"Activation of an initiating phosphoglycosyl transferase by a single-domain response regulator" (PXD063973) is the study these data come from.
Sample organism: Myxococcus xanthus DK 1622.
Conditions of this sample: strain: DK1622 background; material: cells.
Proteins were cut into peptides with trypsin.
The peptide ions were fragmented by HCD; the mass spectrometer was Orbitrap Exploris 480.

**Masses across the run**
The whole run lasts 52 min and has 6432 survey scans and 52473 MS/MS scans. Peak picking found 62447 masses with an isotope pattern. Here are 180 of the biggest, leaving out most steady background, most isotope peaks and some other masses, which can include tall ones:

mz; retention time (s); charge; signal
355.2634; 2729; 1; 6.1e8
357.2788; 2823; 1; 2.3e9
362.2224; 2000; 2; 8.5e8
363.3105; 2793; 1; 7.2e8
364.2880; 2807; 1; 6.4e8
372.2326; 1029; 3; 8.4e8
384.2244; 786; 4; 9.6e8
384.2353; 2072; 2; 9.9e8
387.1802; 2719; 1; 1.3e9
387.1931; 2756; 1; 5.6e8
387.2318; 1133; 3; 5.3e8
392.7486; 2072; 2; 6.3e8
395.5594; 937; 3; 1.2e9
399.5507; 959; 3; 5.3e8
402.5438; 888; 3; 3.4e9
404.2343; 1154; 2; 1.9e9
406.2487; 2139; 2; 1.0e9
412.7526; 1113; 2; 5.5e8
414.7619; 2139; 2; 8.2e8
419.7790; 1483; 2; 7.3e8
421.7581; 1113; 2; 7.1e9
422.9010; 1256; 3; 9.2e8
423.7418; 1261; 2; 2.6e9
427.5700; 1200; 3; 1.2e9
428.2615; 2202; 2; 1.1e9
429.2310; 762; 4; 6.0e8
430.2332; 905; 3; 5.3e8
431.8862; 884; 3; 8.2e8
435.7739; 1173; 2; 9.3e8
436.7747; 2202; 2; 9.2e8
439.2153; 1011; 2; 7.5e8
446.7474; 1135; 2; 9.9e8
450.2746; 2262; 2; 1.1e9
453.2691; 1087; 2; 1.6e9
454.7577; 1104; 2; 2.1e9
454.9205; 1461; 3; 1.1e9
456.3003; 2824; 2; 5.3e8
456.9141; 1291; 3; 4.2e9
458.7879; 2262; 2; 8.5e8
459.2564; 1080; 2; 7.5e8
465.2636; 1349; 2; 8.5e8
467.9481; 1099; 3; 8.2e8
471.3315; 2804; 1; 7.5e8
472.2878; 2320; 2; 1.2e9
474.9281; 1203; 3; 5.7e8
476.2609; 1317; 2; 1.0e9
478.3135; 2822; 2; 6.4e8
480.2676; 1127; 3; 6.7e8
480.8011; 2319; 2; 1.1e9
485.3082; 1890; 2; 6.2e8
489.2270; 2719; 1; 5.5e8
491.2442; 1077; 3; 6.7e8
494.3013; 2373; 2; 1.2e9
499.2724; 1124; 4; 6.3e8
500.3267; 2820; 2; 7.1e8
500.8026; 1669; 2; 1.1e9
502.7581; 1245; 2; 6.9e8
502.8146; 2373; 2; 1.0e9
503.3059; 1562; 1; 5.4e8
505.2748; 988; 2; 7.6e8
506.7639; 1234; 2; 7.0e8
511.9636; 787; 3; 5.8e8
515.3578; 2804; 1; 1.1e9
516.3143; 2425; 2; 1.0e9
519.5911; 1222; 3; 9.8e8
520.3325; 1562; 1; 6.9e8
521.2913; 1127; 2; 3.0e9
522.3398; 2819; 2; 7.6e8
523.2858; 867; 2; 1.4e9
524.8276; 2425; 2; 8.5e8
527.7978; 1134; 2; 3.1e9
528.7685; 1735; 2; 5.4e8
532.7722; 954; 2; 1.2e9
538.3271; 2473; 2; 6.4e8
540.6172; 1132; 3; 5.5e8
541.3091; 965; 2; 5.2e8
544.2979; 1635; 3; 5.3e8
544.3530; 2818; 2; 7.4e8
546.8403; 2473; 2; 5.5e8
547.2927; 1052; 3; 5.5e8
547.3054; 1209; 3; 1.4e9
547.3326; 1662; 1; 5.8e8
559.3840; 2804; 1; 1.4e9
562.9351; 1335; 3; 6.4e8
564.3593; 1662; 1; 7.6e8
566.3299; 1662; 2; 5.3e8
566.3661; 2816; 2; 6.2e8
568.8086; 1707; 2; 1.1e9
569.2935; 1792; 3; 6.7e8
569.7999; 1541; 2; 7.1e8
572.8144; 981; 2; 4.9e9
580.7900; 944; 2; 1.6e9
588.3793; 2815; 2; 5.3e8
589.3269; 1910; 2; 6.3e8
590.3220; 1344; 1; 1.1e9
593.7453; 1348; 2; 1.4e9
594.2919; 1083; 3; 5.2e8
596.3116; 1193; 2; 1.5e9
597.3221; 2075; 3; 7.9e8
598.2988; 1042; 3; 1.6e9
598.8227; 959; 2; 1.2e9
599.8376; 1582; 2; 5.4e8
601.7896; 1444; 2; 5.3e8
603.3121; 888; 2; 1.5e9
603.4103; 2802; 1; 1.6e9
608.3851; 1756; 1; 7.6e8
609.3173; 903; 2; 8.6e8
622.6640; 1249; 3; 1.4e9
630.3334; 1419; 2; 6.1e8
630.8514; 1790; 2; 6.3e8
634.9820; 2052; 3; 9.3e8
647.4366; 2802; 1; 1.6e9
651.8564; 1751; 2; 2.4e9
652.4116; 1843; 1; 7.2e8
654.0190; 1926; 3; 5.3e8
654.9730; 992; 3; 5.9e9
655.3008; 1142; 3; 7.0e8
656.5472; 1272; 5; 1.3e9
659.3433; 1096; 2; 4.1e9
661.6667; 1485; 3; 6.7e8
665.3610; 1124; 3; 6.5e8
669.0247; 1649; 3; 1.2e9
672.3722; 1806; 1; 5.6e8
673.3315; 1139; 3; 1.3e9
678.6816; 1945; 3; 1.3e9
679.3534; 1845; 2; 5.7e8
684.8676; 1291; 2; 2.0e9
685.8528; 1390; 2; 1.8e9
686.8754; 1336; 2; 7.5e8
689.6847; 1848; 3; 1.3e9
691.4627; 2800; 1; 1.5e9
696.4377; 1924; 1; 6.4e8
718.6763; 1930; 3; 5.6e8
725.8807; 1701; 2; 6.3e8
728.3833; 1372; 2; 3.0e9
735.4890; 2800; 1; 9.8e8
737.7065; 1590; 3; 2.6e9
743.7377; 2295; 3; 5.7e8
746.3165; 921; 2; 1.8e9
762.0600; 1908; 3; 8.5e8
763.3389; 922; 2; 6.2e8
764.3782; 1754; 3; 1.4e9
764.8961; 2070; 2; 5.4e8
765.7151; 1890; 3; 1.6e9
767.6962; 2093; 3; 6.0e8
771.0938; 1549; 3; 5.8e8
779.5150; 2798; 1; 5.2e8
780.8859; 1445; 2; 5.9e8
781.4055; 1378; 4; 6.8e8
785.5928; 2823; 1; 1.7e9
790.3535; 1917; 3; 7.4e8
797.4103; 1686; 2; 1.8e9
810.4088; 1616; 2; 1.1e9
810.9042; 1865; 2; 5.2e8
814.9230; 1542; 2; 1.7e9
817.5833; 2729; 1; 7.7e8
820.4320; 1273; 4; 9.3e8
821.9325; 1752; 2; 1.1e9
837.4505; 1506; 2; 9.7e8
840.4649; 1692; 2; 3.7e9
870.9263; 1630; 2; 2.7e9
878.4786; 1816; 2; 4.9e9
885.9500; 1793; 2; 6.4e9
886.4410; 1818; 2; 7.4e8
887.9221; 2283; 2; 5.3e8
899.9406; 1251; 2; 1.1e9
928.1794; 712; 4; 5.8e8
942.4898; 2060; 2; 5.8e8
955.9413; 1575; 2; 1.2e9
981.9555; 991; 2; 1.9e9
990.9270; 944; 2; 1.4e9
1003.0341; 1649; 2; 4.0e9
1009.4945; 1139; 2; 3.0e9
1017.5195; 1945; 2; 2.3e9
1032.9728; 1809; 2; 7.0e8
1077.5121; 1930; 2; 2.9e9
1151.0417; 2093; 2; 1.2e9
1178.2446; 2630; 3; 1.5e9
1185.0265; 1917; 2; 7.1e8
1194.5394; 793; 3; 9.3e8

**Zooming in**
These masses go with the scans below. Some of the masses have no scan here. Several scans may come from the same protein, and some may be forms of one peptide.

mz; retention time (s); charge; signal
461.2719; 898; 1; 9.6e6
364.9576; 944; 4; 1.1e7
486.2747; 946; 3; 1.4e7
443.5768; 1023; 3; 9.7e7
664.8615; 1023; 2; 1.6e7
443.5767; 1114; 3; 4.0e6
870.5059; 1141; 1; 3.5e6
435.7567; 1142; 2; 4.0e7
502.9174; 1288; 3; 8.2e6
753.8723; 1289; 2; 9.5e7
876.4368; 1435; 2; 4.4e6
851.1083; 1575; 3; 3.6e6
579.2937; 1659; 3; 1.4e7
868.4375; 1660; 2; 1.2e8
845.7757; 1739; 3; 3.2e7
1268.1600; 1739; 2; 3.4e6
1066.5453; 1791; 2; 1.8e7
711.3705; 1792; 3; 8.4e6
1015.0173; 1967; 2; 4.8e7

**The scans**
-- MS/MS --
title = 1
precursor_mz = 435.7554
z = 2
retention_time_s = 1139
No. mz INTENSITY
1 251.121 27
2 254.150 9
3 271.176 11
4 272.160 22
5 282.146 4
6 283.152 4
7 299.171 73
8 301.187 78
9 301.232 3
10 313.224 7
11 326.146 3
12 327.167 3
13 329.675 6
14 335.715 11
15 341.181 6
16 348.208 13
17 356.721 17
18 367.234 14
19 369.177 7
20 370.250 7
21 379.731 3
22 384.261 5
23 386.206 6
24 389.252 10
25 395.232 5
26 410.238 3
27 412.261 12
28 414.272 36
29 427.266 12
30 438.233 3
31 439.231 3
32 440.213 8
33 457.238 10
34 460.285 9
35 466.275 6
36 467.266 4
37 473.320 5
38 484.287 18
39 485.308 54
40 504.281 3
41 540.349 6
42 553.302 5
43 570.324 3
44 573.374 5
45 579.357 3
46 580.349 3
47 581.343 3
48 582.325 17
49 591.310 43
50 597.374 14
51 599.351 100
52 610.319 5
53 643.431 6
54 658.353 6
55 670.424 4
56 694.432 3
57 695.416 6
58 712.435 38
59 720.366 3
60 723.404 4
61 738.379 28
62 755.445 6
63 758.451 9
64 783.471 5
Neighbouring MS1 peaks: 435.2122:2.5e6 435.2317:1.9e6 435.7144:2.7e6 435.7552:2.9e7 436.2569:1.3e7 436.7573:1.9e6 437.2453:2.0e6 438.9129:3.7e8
Peptide: SALNALKGP (99%)
Source protein: Type VI secretion system-associated protein (MXAN_4807, Q1D305)
Fragment annotation: b_3-H2O 254.15, b_3 272.16, int. ALN 299.17, y_3 301.19, int. ALK 313.22, y_7-NH3++ 348.21, y_7++ 356.72, b_4-NH3 369.18, b_4 386.21, y_4 414.27, int. NALK 427.27, b_5-H2O 439.23, b_5-NH3 440.21, b_5 457.24, y_5 485.31, b_6-NH3 553.30, b_6 570.32, y_6-NH3 582.33, y_6 599.35, y_7 712.44, b_8 755.45, y_8 783.47

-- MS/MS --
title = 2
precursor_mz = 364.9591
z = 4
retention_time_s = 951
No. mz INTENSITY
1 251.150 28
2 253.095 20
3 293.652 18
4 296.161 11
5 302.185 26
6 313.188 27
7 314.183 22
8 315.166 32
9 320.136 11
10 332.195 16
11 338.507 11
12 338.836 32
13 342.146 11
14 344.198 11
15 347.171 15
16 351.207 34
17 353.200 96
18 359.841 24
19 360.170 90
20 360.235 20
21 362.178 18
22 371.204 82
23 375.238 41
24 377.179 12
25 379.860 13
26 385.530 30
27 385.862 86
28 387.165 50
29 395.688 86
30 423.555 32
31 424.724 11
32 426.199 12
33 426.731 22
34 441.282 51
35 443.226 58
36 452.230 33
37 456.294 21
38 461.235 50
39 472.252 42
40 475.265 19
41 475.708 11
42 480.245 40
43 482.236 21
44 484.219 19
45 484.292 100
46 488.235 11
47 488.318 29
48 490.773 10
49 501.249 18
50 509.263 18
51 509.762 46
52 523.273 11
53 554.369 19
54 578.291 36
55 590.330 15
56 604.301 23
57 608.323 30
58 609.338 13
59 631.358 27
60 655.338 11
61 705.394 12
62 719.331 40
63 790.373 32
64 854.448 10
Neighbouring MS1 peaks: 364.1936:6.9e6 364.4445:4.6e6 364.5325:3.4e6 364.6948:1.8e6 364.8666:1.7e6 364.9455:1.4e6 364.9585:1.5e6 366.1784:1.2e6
Peptide: KLQALLADEDGRK (99%)
Source protein: Type VI secretion system-associated protein (MXAN_4807, Q1D305)
Fragment annotation: y_5-H2O++ 293.65, int. LQA 313.19, y_6++ 360.17, y_3 360.24, y_7++ 395.69, b_4 441.28, y_8-H2O++ 443.23, y_8++ 452.23, y_4 475.27, b_5 554.37, y_5 604.30, y_11++ 608.32, y_6 719.33, y_7 790.37

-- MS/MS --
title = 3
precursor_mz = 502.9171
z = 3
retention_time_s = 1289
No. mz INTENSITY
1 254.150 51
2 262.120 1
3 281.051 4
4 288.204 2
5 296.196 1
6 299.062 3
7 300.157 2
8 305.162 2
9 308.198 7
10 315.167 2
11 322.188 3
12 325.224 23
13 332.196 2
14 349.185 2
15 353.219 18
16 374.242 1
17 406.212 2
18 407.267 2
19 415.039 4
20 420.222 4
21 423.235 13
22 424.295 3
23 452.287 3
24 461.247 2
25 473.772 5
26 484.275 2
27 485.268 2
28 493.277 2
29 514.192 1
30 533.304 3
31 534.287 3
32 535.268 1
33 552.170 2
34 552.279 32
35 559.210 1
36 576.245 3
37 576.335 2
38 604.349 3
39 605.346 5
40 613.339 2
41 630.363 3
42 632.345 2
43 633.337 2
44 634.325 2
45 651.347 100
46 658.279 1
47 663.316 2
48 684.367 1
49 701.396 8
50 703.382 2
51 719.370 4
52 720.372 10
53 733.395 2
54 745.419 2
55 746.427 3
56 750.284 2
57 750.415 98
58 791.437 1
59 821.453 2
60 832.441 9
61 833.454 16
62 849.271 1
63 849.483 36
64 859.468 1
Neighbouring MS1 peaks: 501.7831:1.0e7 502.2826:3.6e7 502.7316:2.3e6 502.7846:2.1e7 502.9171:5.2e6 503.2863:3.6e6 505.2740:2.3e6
Peptide: ANFNEVMAQQNLK (90%)
Source protein: Type VI secretion system-associated protein (MXAN_4807, Q1D305)
Fragment annotation: a_3 305.16, y_3 374.24, y_4-NH3 485.27, b_5-NH3 559.21, b_5 576.25, y_5-NH3 613.34, y_5 630.36, b_6-NH3 658.28, y_6-NH3 684.37, y_6 701.40, y_7 832.44

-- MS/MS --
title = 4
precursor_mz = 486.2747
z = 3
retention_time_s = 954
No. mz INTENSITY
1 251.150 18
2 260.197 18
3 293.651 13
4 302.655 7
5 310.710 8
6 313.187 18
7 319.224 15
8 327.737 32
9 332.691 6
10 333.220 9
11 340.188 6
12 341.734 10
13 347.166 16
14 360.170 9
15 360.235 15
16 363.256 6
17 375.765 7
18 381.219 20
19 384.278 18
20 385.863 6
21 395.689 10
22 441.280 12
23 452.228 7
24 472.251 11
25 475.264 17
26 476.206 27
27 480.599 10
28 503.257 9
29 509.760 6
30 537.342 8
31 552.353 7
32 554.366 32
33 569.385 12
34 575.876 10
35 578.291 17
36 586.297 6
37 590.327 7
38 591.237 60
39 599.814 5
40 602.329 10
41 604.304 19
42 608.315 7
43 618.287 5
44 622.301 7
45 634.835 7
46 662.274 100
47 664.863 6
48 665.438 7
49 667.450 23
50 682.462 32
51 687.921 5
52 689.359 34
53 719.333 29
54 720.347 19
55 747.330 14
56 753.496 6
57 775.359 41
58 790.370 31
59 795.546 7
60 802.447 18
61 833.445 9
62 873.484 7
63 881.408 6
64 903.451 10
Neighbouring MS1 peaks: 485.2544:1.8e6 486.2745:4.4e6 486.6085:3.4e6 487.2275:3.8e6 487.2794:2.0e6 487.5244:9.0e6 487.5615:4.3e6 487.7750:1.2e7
The same neutral mass as scan 2, in a different charge state and at about the same time. Recurring here: that scan's y_4, y_5, y_6, y_6++, y_7, y_7++, y_8++ and y_11++.
Peptide: KLQALLADEDGRK (99%)
Source protein: Type VI secretion system-associated protein (MXAN_4807, Q1D305)
Fragment annotation: y_5-H2O++ 293.65, y_5++ 302.66, int. LQA 313.19, y_6++ 360.17, y_3 360.24, y_7++ 395.69, b_4 441.28, y_8++ 452.23, y_4 475.26, precursor-NH3+++ 480.60, b_5-NH3 537.34, b_5 554.37, y_5-H2O 586.30, y_11-NH3++ 599.81, y_5 604.30, y_11++ 608.32, y_12++ 664.86, b_6 667.45, y_6 719.33, y_7 790.37, y_8 903.45

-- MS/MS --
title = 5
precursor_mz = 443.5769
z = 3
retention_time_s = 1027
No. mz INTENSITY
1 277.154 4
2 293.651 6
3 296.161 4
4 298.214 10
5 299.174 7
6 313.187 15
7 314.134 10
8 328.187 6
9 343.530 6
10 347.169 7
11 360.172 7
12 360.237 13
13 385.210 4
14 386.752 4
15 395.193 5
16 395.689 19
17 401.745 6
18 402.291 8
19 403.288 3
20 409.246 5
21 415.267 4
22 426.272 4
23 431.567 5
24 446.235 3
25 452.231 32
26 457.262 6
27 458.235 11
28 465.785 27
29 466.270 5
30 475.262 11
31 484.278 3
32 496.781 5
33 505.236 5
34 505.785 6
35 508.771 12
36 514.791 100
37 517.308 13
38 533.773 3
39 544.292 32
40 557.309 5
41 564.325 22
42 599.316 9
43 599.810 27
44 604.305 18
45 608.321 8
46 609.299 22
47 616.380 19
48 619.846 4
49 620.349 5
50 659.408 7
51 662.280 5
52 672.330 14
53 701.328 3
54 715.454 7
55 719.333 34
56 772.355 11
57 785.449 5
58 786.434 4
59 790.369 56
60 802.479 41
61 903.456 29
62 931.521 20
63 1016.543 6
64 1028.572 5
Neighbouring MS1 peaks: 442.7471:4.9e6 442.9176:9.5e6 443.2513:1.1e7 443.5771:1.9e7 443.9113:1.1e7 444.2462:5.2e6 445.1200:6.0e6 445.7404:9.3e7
Against scan 4, the neutral mass is about 128.09 Da lighter. Shared peaks include that scan's y_5, y_6, y_6++, y_7, y_7++, y_8, y_8++ and y_11++. Shifted by that mass: scan 4's b_4 to 313.19 (b_3 here), b_5 to 426.27 (b_4 here).
Peptide: LQALLADEDGRK (99%)
Source protein: Type VI secretion system-associated protein (MXAN_4807, Q1D305)
Fragment annotation: y_5-H2O++ 293.65, b_3-NH3 296.16, int. ALL 298.21, b_3 313.19, y_6++ 360.17, y_3 360.24, y_7++ 395.69, b_4-NH3 409.25, b_4 426.27, y_8++ 452.23, y_4-NH3 458.24, y_4 475.26, y_9++ 508.77, y_10++ 544.29, y_11-H2O++ 599.32, y_11-NH3++ 599.81, y_5 604.31, y_11++ 608.32, y_6-H2O 701.33, y_6 719.33, y_7-H2O 772.36, y_7 790.37, y_8 903.46, y_9 1016.54
Further peaks fit a co-eluting peptide: AQVPESVVDKVR (3+), giving b_3 299.17, y_4 517.31, y_5 616.38, y_7 802.48, y_8 931.52, y_9 1028.57

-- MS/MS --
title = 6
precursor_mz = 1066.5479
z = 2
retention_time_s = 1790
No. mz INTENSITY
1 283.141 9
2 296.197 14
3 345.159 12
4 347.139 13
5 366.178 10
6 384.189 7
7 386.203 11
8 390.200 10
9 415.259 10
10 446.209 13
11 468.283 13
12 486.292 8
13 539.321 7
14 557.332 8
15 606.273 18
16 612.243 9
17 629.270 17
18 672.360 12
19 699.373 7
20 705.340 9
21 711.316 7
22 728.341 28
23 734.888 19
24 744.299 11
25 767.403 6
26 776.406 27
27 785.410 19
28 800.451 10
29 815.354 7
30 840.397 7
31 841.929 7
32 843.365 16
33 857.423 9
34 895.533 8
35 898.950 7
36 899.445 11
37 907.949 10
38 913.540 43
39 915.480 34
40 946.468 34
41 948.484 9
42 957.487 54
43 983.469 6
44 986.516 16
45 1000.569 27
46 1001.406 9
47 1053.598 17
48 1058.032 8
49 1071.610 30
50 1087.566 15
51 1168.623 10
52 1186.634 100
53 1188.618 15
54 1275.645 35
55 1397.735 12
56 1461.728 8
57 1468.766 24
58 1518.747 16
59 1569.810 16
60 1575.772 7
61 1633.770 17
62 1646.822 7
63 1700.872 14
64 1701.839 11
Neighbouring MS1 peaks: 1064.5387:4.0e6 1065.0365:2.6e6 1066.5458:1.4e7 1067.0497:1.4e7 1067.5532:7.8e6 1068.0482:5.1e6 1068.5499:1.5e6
Peptide: VTLTAADKLSADPNATMNVSL (99%)
Source protein: Type VI secretion system-associated protein (MXAN_4807, Q1D305)
Fragment annotation: int. PNA 283.14, b_3-H2O 296.20, int. MNV 345.16, int. TMN 347.14, int. PNAT 384.19, int. AADK 386.20, b_4 415.26, int. TMNV 446.21, b_5-H2O 468.28, b_5 486.29, b_6-H2O 539.32, b_6 557.33, int. PNATMN 629.27, b_7 672.36, b_14++ 699.37, b_15++ 734.89, b_16-H2O++ 776.41, b_16++ 785.41, b_8 800.45, b_17-H2O++ 841.93, b_9-H2O 895.53, b_18-H2O++ 898.95, b_18-NH3++ 899.45, b_18++ 907.95, b_9 913.54, y_9 946.47, b_19-H2O++ 948.48, b_19++ 957.49, b_10 1000.57, b_11-H2O 1053.60, precursor-NH3++ 1058.03, b_11 1071.61, b_12-H2O 1168.62, b_12 1186.63, b_14 1397.74, b_15 1468.77, b_16 1569.81, y_15 1575.77, y_16 1646.82, b_17 1700.87

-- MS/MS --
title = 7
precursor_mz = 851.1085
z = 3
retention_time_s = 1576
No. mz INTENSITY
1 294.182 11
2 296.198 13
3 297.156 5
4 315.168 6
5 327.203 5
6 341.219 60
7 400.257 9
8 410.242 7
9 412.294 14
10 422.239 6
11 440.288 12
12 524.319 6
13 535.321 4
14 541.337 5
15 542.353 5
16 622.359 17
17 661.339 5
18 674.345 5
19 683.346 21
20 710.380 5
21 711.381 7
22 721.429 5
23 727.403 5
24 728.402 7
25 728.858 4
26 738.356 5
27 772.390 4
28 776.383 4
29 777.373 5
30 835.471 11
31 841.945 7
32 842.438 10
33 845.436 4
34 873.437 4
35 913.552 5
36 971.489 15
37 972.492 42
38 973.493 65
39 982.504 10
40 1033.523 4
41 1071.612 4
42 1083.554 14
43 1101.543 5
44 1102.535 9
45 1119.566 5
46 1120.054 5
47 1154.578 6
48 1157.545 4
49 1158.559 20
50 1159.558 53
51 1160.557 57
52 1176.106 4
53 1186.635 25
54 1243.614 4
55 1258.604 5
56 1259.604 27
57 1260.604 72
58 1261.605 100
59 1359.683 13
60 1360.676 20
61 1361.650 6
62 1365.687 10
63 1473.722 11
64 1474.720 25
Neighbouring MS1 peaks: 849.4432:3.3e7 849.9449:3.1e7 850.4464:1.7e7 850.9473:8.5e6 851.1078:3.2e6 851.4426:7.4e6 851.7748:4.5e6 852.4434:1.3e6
Relative to scan 6, this peptide measures about 419.22 Da heavier. Recurring here: scan 6's b_9, b_11 and b_12. Shifted by that mass: that scan's y_9 to 1365.69 (y_12 here).
Peptide: VTLTAADKLSADPNATM[+15.9949]NVSLQFK (99%)
Source protein: Type VI secretion system-associated protein (MXAN_4807, Q1D305)
Fragment annotation: y_2 294.18, b_3-H2O 296.20, y_3 422.24, y_4 535.32, y_5 622.36, y_12-H2O++ 674.35, y_12++ 683.35, y_6 721.43, y_14++ 776.38, y_7 835.47, precursor-NH3+++ 845.44, b_9 913.55, y_8 982.50, y_19++ 1033.52, b_11 1071.61, y_9 1083.55, y_21++ 1119.57, y_10 1154.58, y_22++ 1176.11, b_12 1186.64, y_12 1365.69

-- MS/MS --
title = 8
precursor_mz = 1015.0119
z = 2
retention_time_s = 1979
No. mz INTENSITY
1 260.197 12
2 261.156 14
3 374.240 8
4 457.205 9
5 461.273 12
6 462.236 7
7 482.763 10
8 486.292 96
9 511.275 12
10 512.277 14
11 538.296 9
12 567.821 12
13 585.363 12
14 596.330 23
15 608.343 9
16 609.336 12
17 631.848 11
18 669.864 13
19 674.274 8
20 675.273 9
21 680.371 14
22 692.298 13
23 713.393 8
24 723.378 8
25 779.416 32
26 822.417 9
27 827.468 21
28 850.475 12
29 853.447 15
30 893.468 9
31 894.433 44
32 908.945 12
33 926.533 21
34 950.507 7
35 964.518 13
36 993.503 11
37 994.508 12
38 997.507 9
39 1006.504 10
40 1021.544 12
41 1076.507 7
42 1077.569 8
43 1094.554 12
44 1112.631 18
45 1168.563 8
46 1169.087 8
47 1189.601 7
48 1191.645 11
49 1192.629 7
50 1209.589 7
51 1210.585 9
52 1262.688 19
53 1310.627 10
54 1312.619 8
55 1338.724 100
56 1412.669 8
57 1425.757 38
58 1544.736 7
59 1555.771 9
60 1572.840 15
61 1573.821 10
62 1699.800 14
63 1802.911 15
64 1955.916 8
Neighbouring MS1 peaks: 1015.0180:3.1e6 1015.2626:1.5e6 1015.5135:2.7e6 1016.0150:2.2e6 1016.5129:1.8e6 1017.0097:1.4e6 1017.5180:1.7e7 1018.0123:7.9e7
Peptide: NLNDFSPESVVNQVPELK (99%)
Source protein: Type VI secretion system-associated protein (MXAN_4807, Q1D305)
Fragment annotation: y_2 260.20, b_4 457.21, y_4 486.29, y_5 585.36, y_12++ 669.86, b_6-NH3 674.27, y_13++ 713.39, y_7 827.47, y_8 926.53, precursor-NH3++ 1006.50, y_10 1112.63, y_12 1338.72, y_13 1425.76, y_14 1572.84

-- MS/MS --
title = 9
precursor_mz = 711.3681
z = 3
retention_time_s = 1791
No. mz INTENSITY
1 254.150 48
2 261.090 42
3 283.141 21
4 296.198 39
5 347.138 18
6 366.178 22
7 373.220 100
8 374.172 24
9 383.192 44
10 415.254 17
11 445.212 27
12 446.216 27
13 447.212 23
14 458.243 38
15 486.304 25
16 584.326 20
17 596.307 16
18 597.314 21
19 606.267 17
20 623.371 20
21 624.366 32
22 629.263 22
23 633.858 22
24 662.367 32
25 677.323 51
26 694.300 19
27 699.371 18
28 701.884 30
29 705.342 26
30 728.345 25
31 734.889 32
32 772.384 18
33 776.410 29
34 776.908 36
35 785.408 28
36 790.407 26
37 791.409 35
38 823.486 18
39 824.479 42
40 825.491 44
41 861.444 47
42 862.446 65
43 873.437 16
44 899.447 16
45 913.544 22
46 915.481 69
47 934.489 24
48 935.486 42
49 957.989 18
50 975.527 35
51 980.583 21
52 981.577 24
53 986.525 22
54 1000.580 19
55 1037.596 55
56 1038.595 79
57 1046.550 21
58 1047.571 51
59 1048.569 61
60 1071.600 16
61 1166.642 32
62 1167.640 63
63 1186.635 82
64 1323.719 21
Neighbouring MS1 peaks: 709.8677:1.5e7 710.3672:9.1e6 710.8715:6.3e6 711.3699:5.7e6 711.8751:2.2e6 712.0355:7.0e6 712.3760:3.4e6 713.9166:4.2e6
The same neutral mass as scan 6, in a different charge state and at about the same time. Shared peaks include that scan's b_4, b_9, b_10, b_11, b_12, b_14++, b_15++ and b_16++.
Peptide: VTLTAADKLSADPNATMNVSL (90%)
Source protein: Type VI secretion system-associated protein (MXAN_4807, Q1D305)
Fragment annotation: b_3-H2O 296.20, b_4 415.25, b_14++ 699.37, b_15++ 734.89, b_16-H2O++ 776.41, b_16-NH3++ 776.91, b_16++ 785.41, b_18-NH3++ 899.45, b_9 913.54, y_19-NH3++ 957.99, b_10 1000.58, b_11 1071.60, b_12 1186.64

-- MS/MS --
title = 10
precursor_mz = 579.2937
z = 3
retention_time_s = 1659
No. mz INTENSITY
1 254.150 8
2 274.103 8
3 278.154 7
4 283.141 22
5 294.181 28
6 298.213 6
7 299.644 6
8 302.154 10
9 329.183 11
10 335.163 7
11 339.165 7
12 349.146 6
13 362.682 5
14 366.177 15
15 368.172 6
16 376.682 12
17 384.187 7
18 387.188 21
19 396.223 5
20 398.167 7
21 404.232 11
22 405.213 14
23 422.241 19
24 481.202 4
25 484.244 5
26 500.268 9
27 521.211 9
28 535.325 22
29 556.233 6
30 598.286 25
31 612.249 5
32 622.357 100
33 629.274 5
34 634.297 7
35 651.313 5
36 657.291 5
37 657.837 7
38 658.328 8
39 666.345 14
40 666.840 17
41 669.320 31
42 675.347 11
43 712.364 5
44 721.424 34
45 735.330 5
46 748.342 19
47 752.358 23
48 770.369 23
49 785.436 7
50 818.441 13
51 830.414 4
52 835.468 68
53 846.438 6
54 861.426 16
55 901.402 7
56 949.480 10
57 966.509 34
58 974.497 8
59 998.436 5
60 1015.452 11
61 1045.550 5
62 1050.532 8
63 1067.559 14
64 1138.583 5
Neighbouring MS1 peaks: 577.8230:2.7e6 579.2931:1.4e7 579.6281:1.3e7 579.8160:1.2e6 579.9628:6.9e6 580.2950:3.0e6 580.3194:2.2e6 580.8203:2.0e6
Compared with scan 7, this peptide measures about 815.44 Da lighter. Recurring here: that scan's y_2, y_3, y_4, y_5, y_6 and y_7.
Peptide: LSADPNATMNVSLQFK (99%)
Source protein: Type VI secretion system-associated protein (MXAN_4807, Q1D305)
Fragment annotation: b_3-H2O 254.15, int. SAD 274.10, int. PNA 283.14, y_2 294.18, int. SLQ 329.18, int. PNAT 384.19, b_4 387.19, int. ADPN 398.17, y_3-H2O 404.23, y_3-NH3 405.21, y_3 422.24, b_5 484.24, y_4 535.33, b_6 598.29, y_5 622.36, int. PNATMN 629.27, b_7-H2O 651.31, y_12-H2O++ 666.35, y_12-NH3++ 666.84, b_7 669.32, y_12++ 675.35, y_6 721.42, b_8-H2O 752.36, b_8 770.37, y_7-NH3 818.44, y_7 835.47, b_9 901.40, y_8-NH3 949.48, y_8 966.51, b_10 1015.45, y_9-NH3 1050.53, y_9 1067.56, y_10 1138.58

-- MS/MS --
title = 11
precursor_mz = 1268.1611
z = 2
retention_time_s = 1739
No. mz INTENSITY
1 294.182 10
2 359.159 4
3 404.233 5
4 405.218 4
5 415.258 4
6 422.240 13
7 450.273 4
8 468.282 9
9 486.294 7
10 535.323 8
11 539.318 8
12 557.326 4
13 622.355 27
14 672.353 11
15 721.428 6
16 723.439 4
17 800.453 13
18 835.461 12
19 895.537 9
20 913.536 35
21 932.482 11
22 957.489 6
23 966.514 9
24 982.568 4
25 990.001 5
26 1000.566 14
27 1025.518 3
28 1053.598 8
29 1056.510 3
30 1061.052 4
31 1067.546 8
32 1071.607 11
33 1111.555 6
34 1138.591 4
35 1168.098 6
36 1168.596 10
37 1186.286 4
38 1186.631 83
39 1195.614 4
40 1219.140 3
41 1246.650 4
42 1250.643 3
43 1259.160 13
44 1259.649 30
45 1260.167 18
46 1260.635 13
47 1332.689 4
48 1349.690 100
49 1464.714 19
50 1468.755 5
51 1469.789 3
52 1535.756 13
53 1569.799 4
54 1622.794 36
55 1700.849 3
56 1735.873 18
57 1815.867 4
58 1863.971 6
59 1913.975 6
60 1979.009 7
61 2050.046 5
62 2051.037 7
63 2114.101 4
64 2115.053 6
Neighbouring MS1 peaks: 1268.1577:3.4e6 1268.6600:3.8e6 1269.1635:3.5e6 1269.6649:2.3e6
Relative to scan 7, the neutral mass is about 16.00 Da lighter. The peaks in common include that scan's b_11, b_12, y_2, y_3, y_4, y_5, y_6 and y_7. Shifted by that mass, divided by the ion's charge: that scan's y_8 to 966.51, y_9 to 1067.55, y_10 to 1138.59, y_12 to 1349.69, y_19++ to 1025.52.
Peptide: VTLTAADKLSADPNATMNVSLQFK (99%)
Source protein: Type VI secretion system-associated protein (MXAN_4807, Q1D305)
Fragment annotation: y_2 294.18, int. TAAD 359.16, y_3-H2O 404.23, y_3-NH3 405.22, b_4 415.26, y_3 422.24, b_5-H2O 468.28, b_5 486.29, y_4 535.32, b_6-H2O 539.32, b_6 557.33, y_5 622.36, b_7 672.35, y_6 721.43, b_8 800.45, y_7 835.46, b_9-H2O 895.54, b_9 913.54, y_17++ 932.48, b_19++ 957.49, y_8 966.51, b_10-H2O 982.57, y_18++ 990.00, b_10 1000.57, y_19++ 1025.52, b_11-H2O 1053.60, y_20++ 1061.05, y_9 1067.55, b_11 1071.61, y_21++ 1111.56, y_10 1138.59, y_22++ 1168.10, y_22++ M+1 1168.60, b_12 1186.63, precursor-H2O++ 1259.16, precursor-NH3++ 1259.65, y_12 1349.69, y_13 1464.71, b_15 1468.76, y_14 1535.76, b_16 1569.80, y_15 1622.79, b_17 1700.85, y_16 1735.87, y_17 1863.97, b_19 1913.98, y_18 1979.01, y_19 2050.05, y_19 M+1 2051.04, b_21 2114.10

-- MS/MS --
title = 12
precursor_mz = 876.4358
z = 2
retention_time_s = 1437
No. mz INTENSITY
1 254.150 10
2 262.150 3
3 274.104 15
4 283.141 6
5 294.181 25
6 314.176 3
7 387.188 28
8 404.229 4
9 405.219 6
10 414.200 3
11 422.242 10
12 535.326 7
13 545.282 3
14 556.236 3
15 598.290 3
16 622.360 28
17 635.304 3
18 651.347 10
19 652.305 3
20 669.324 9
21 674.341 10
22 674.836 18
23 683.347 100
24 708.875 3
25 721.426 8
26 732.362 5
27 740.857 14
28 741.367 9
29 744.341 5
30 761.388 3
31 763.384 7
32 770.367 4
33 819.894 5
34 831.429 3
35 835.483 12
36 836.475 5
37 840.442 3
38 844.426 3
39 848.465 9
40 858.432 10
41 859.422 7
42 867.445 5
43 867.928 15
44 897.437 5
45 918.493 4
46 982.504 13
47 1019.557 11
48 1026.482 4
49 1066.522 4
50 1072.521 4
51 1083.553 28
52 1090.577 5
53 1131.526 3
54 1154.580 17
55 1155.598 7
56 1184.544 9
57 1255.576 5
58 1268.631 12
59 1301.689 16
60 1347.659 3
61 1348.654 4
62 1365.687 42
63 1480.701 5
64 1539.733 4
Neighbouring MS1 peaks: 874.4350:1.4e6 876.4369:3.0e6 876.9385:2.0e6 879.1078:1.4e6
Against scan 10, the neutral mass is about 16.00 Da heavier. Recurring here: that scan's b_7, b_8, y_2, y_3, y_4, y_5, y_6 and y_7. Moved by the same mass, divided by the ion's charge: scan 10's y_8 to 982.50, y_9 to 1083.55, y_10 to 1154.58, y_12++ to 683.35.
Peptide: LSADPNATM[+15.9949]NVSLQFK (99%)
Source protein: Type VI secretion system-associated protein (MXAN_4807, Q1D305)
Fragment annotation: b_3-H2O 254.15, int. SAD 274.10, int. PNA 283.14, y_2 294.18, b_4 387.19, y_3-H2O 404.23, y_3-NH3 405.22, y_3 422.24, y_4 535.33, b_6 598.29, y_5 622.36, y_12-CH4SO++ 651.35, b_7-NH3 652.31, b_7 669.32, y_12-H2O++ 674.34, y_12-NH3++ 674.84, y_12++ 683.35, y_6 721.43, y_13++ 740.86, b_8 770.37, y_15++ 819.89, y_7 835.48, precursor-H2O++ 867.45, precursor-NH3++ 867.93, y_8 982.50, y_9-CH4SO 1019.56, y_9-NH3 1066.52, y_9 1083.55, y_10 1154.58, y_11 1268.63, y_12-CH4SO 1301.69, y_12-H2O 1347.66, y_12-NH3 1348.65, y_12 1365.69, y_13 1480.70

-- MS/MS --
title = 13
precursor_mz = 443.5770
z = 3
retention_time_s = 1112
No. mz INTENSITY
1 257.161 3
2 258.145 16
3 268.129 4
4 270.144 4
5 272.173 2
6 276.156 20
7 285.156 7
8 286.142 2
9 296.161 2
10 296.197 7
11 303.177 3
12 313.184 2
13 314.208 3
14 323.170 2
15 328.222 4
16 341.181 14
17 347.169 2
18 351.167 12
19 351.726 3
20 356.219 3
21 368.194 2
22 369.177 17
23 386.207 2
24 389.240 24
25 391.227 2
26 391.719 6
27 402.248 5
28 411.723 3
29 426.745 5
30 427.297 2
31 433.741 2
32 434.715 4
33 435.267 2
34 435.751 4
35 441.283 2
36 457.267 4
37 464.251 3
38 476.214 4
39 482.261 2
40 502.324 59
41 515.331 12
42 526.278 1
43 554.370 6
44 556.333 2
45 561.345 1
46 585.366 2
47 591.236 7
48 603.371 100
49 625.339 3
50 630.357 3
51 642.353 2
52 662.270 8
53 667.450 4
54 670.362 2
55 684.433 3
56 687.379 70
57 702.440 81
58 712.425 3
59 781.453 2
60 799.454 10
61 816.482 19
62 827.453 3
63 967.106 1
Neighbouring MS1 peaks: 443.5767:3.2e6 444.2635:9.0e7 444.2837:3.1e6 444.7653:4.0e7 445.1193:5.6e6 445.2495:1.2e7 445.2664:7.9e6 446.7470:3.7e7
Relative to scan 4, the neutral mass is about 128.09 Da lighter. Shared peaks include that scan's b_4, b_5 and b_6. Shifted by that mass: that scan's y_4 to 347.17 (y_3 here), y_5 to 476.21 (y_4 here), y_6 to 591.24 (y_5 here), y_7 to 662.27 (y_6 here).
Peptide: KLQALLADEDGR (90%)
Source protein: Type VI secretion system-associated protein (MXAN_4807, Q1D305)
Fragment annotation: y_3 347.17, b_4 441.28, y_4 476.21, b_5 554.37, y_5 591.24, y_6 662.27, b_6 667.45
Further peaks fit a co-eluting peptide: ANVTLLEK (2+), giving y_2 276.16, b_3 285.16, b_4 386.21, y_3 389.24, y_4 502.32, y_5 603.37, y_6 702.44, y_7 816.48

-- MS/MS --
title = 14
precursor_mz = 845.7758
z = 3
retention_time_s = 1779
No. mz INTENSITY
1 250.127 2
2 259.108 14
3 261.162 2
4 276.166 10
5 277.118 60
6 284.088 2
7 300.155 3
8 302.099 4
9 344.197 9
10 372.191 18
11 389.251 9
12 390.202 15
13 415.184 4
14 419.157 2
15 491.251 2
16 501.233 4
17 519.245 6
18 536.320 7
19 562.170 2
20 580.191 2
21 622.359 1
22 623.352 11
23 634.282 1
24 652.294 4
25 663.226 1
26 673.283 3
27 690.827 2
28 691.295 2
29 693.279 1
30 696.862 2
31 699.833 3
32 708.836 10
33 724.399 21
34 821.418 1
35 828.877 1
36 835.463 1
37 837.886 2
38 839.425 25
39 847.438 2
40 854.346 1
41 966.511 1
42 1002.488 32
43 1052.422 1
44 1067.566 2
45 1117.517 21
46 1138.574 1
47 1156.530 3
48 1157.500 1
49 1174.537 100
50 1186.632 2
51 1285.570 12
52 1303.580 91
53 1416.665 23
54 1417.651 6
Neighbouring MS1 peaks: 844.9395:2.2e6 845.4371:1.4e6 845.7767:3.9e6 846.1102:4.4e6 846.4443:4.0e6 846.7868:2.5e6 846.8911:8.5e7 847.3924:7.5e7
The same neutral mass as scan 11, at another charge. The peaks in common include scan 11's b_12, y_5, y_7, y_8, y_9 and y_10.
Peptide: VTLTAADKLSADPNATMNVSLQFK (90%)
Source protein: Type VI secretion system-associated protein (MXAN_4807, Q1D305)
Fragment annotation: y_5 622.36, y_7 835.46, y_8 966.51, y_9 1067.57, y_10 1138.57, b_12 1186.63

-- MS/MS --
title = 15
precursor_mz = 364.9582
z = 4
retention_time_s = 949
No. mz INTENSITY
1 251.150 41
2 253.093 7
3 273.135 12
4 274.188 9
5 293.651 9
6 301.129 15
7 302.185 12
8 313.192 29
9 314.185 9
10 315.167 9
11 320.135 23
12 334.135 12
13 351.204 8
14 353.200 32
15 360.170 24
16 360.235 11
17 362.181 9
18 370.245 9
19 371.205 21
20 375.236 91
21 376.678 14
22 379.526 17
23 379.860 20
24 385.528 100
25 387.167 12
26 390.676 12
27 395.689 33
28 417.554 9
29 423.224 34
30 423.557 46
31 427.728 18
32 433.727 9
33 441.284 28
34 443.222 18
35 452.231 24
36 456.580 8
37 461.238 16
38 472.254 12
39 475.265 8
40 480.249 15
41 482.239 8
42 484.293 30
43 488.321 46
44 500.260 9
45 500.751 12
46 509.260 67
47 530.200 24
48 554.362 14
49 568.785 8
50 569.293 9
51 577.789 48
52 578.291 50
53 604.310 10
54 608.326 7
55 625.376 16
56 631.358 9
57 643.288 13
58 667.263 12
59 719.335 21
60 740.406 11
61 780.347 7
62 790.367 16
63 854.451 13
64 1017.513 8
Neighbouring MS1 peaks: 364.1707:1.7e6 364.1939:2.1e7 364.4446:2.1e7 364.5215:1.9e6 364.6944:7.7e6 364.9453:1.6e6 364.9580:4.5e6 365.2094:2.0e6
Same neutral mass as scan 4, at another charge and at about the same time. Recurring here: scan 4's y_4, y_5, y_6, y_6++, y_7, y_7++, y_8++ and y_11++.
Peptide: KLQALLADEDGRK (98%)
Source protein: Type VI secretion system-associated protein (MXAN_4807, Q1D305)
Fragment annotation: y_5-H2O++ 293.65, y_6++ 360.17, y_3 360.24, b_3 370.25, y_7++ 395.69, b_4 441.28, y_8-H2O++ 443.22, y_8++ 452.23, y_4 475.27, y_9-NH3++ 500.26, b_5 554.36, b_11-NH3++ 569.29, y_5 604.31, y_11++ 608.33, y_6 719.34, y_7 790.37
Further peaks fit a co-eluting peptide: SVIHYNDHITVR (4+), giving y_2 274.19, y_3 375.24, y_4 488.32, y_5 625.38, y_6 740.41, y_7 854.45, y_8 1017.51

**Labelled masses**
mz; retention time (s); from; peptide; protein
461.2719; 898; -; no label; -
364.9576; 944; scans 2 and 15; KLQALLADEDGRK; Type VI secretion system-associated protein (Q1D305)
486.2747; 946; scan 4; KLQALLADEDGRK; Type VI secretion system-associated protein (Q1D305)
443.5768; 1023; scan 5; LQALLADEDGRK; Type VI secretion system-associated protein (Q1D305)
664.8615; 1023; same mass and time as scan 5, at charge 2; LQALLADEDGRK; Type VI secretion system-associated protein (Q1D305)
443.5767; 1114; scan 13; KLQALLADEDGR; Type VI secretion system-associated protein (Q1D305)
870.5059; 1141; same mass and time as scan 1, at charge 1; SALNALKGP; Type VI secretion system-associated protein (Q1D305)
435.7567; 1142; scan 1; SALNALKGP; Type VI secretion system-associated protein (Q1D305)
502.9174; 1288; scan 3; ANFNEVMAQQNLK; Type VI secretion system-associated protein (Q1D305)
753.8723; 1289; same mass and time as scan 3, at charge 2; ANFNEVMAQQNLK; Type VI secretion system-associated protein (Q1D305)
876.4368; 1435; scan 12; LSADPNATM[+15.9949]NVSLQFK; Type VI secretion system-associated protein (Q1D305)
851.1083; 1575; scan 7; VTLTAADKLSADPNATM[+15.9949]NVSLQFK; Type VI secretion system-associated protein (Q1D305)
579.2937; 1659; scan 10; LSADPNATMNVSLQFK; Type VI secretion system-associated protein (Q1D305)
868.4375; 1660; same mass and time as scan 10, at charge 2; LSADPNATMNVSLQFK; Type VI secretion system-associated protein (Q1D305)
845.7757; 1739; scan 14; VTLTAADKLSADPNATMNVSLQFK; Type VI secretion system-associated protein (Q1D305)
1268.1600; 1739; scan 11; VTLTAADKLSADPNATMNVSLQFK; Type VI secretion system-associated protein (Q1D305)
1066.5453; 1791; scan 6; VTLTAADKLSADPNATMNVSL; Type VI secretion system-associated protein (Q1D305)
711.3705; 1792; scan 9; VTLTAADKLSADPNATMNVSL; Type VI secretion system-associated protein (Q1D305)
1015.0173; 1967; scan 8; NLNDFSPESVVNQVPELK; Type VI secretion system-associated protein (Q1D305)

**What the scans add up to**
- Scans 1, 2, 3, 4, 5, 6, 7, 8, 9, 10, 11, 12, 13, 14 and 15: 9 peptides of Type VI secretion system-associated protein (MXAN_4807, Q1D305). These scans cover residues 60-114, 121-129 and 139-151 of its 164 residues.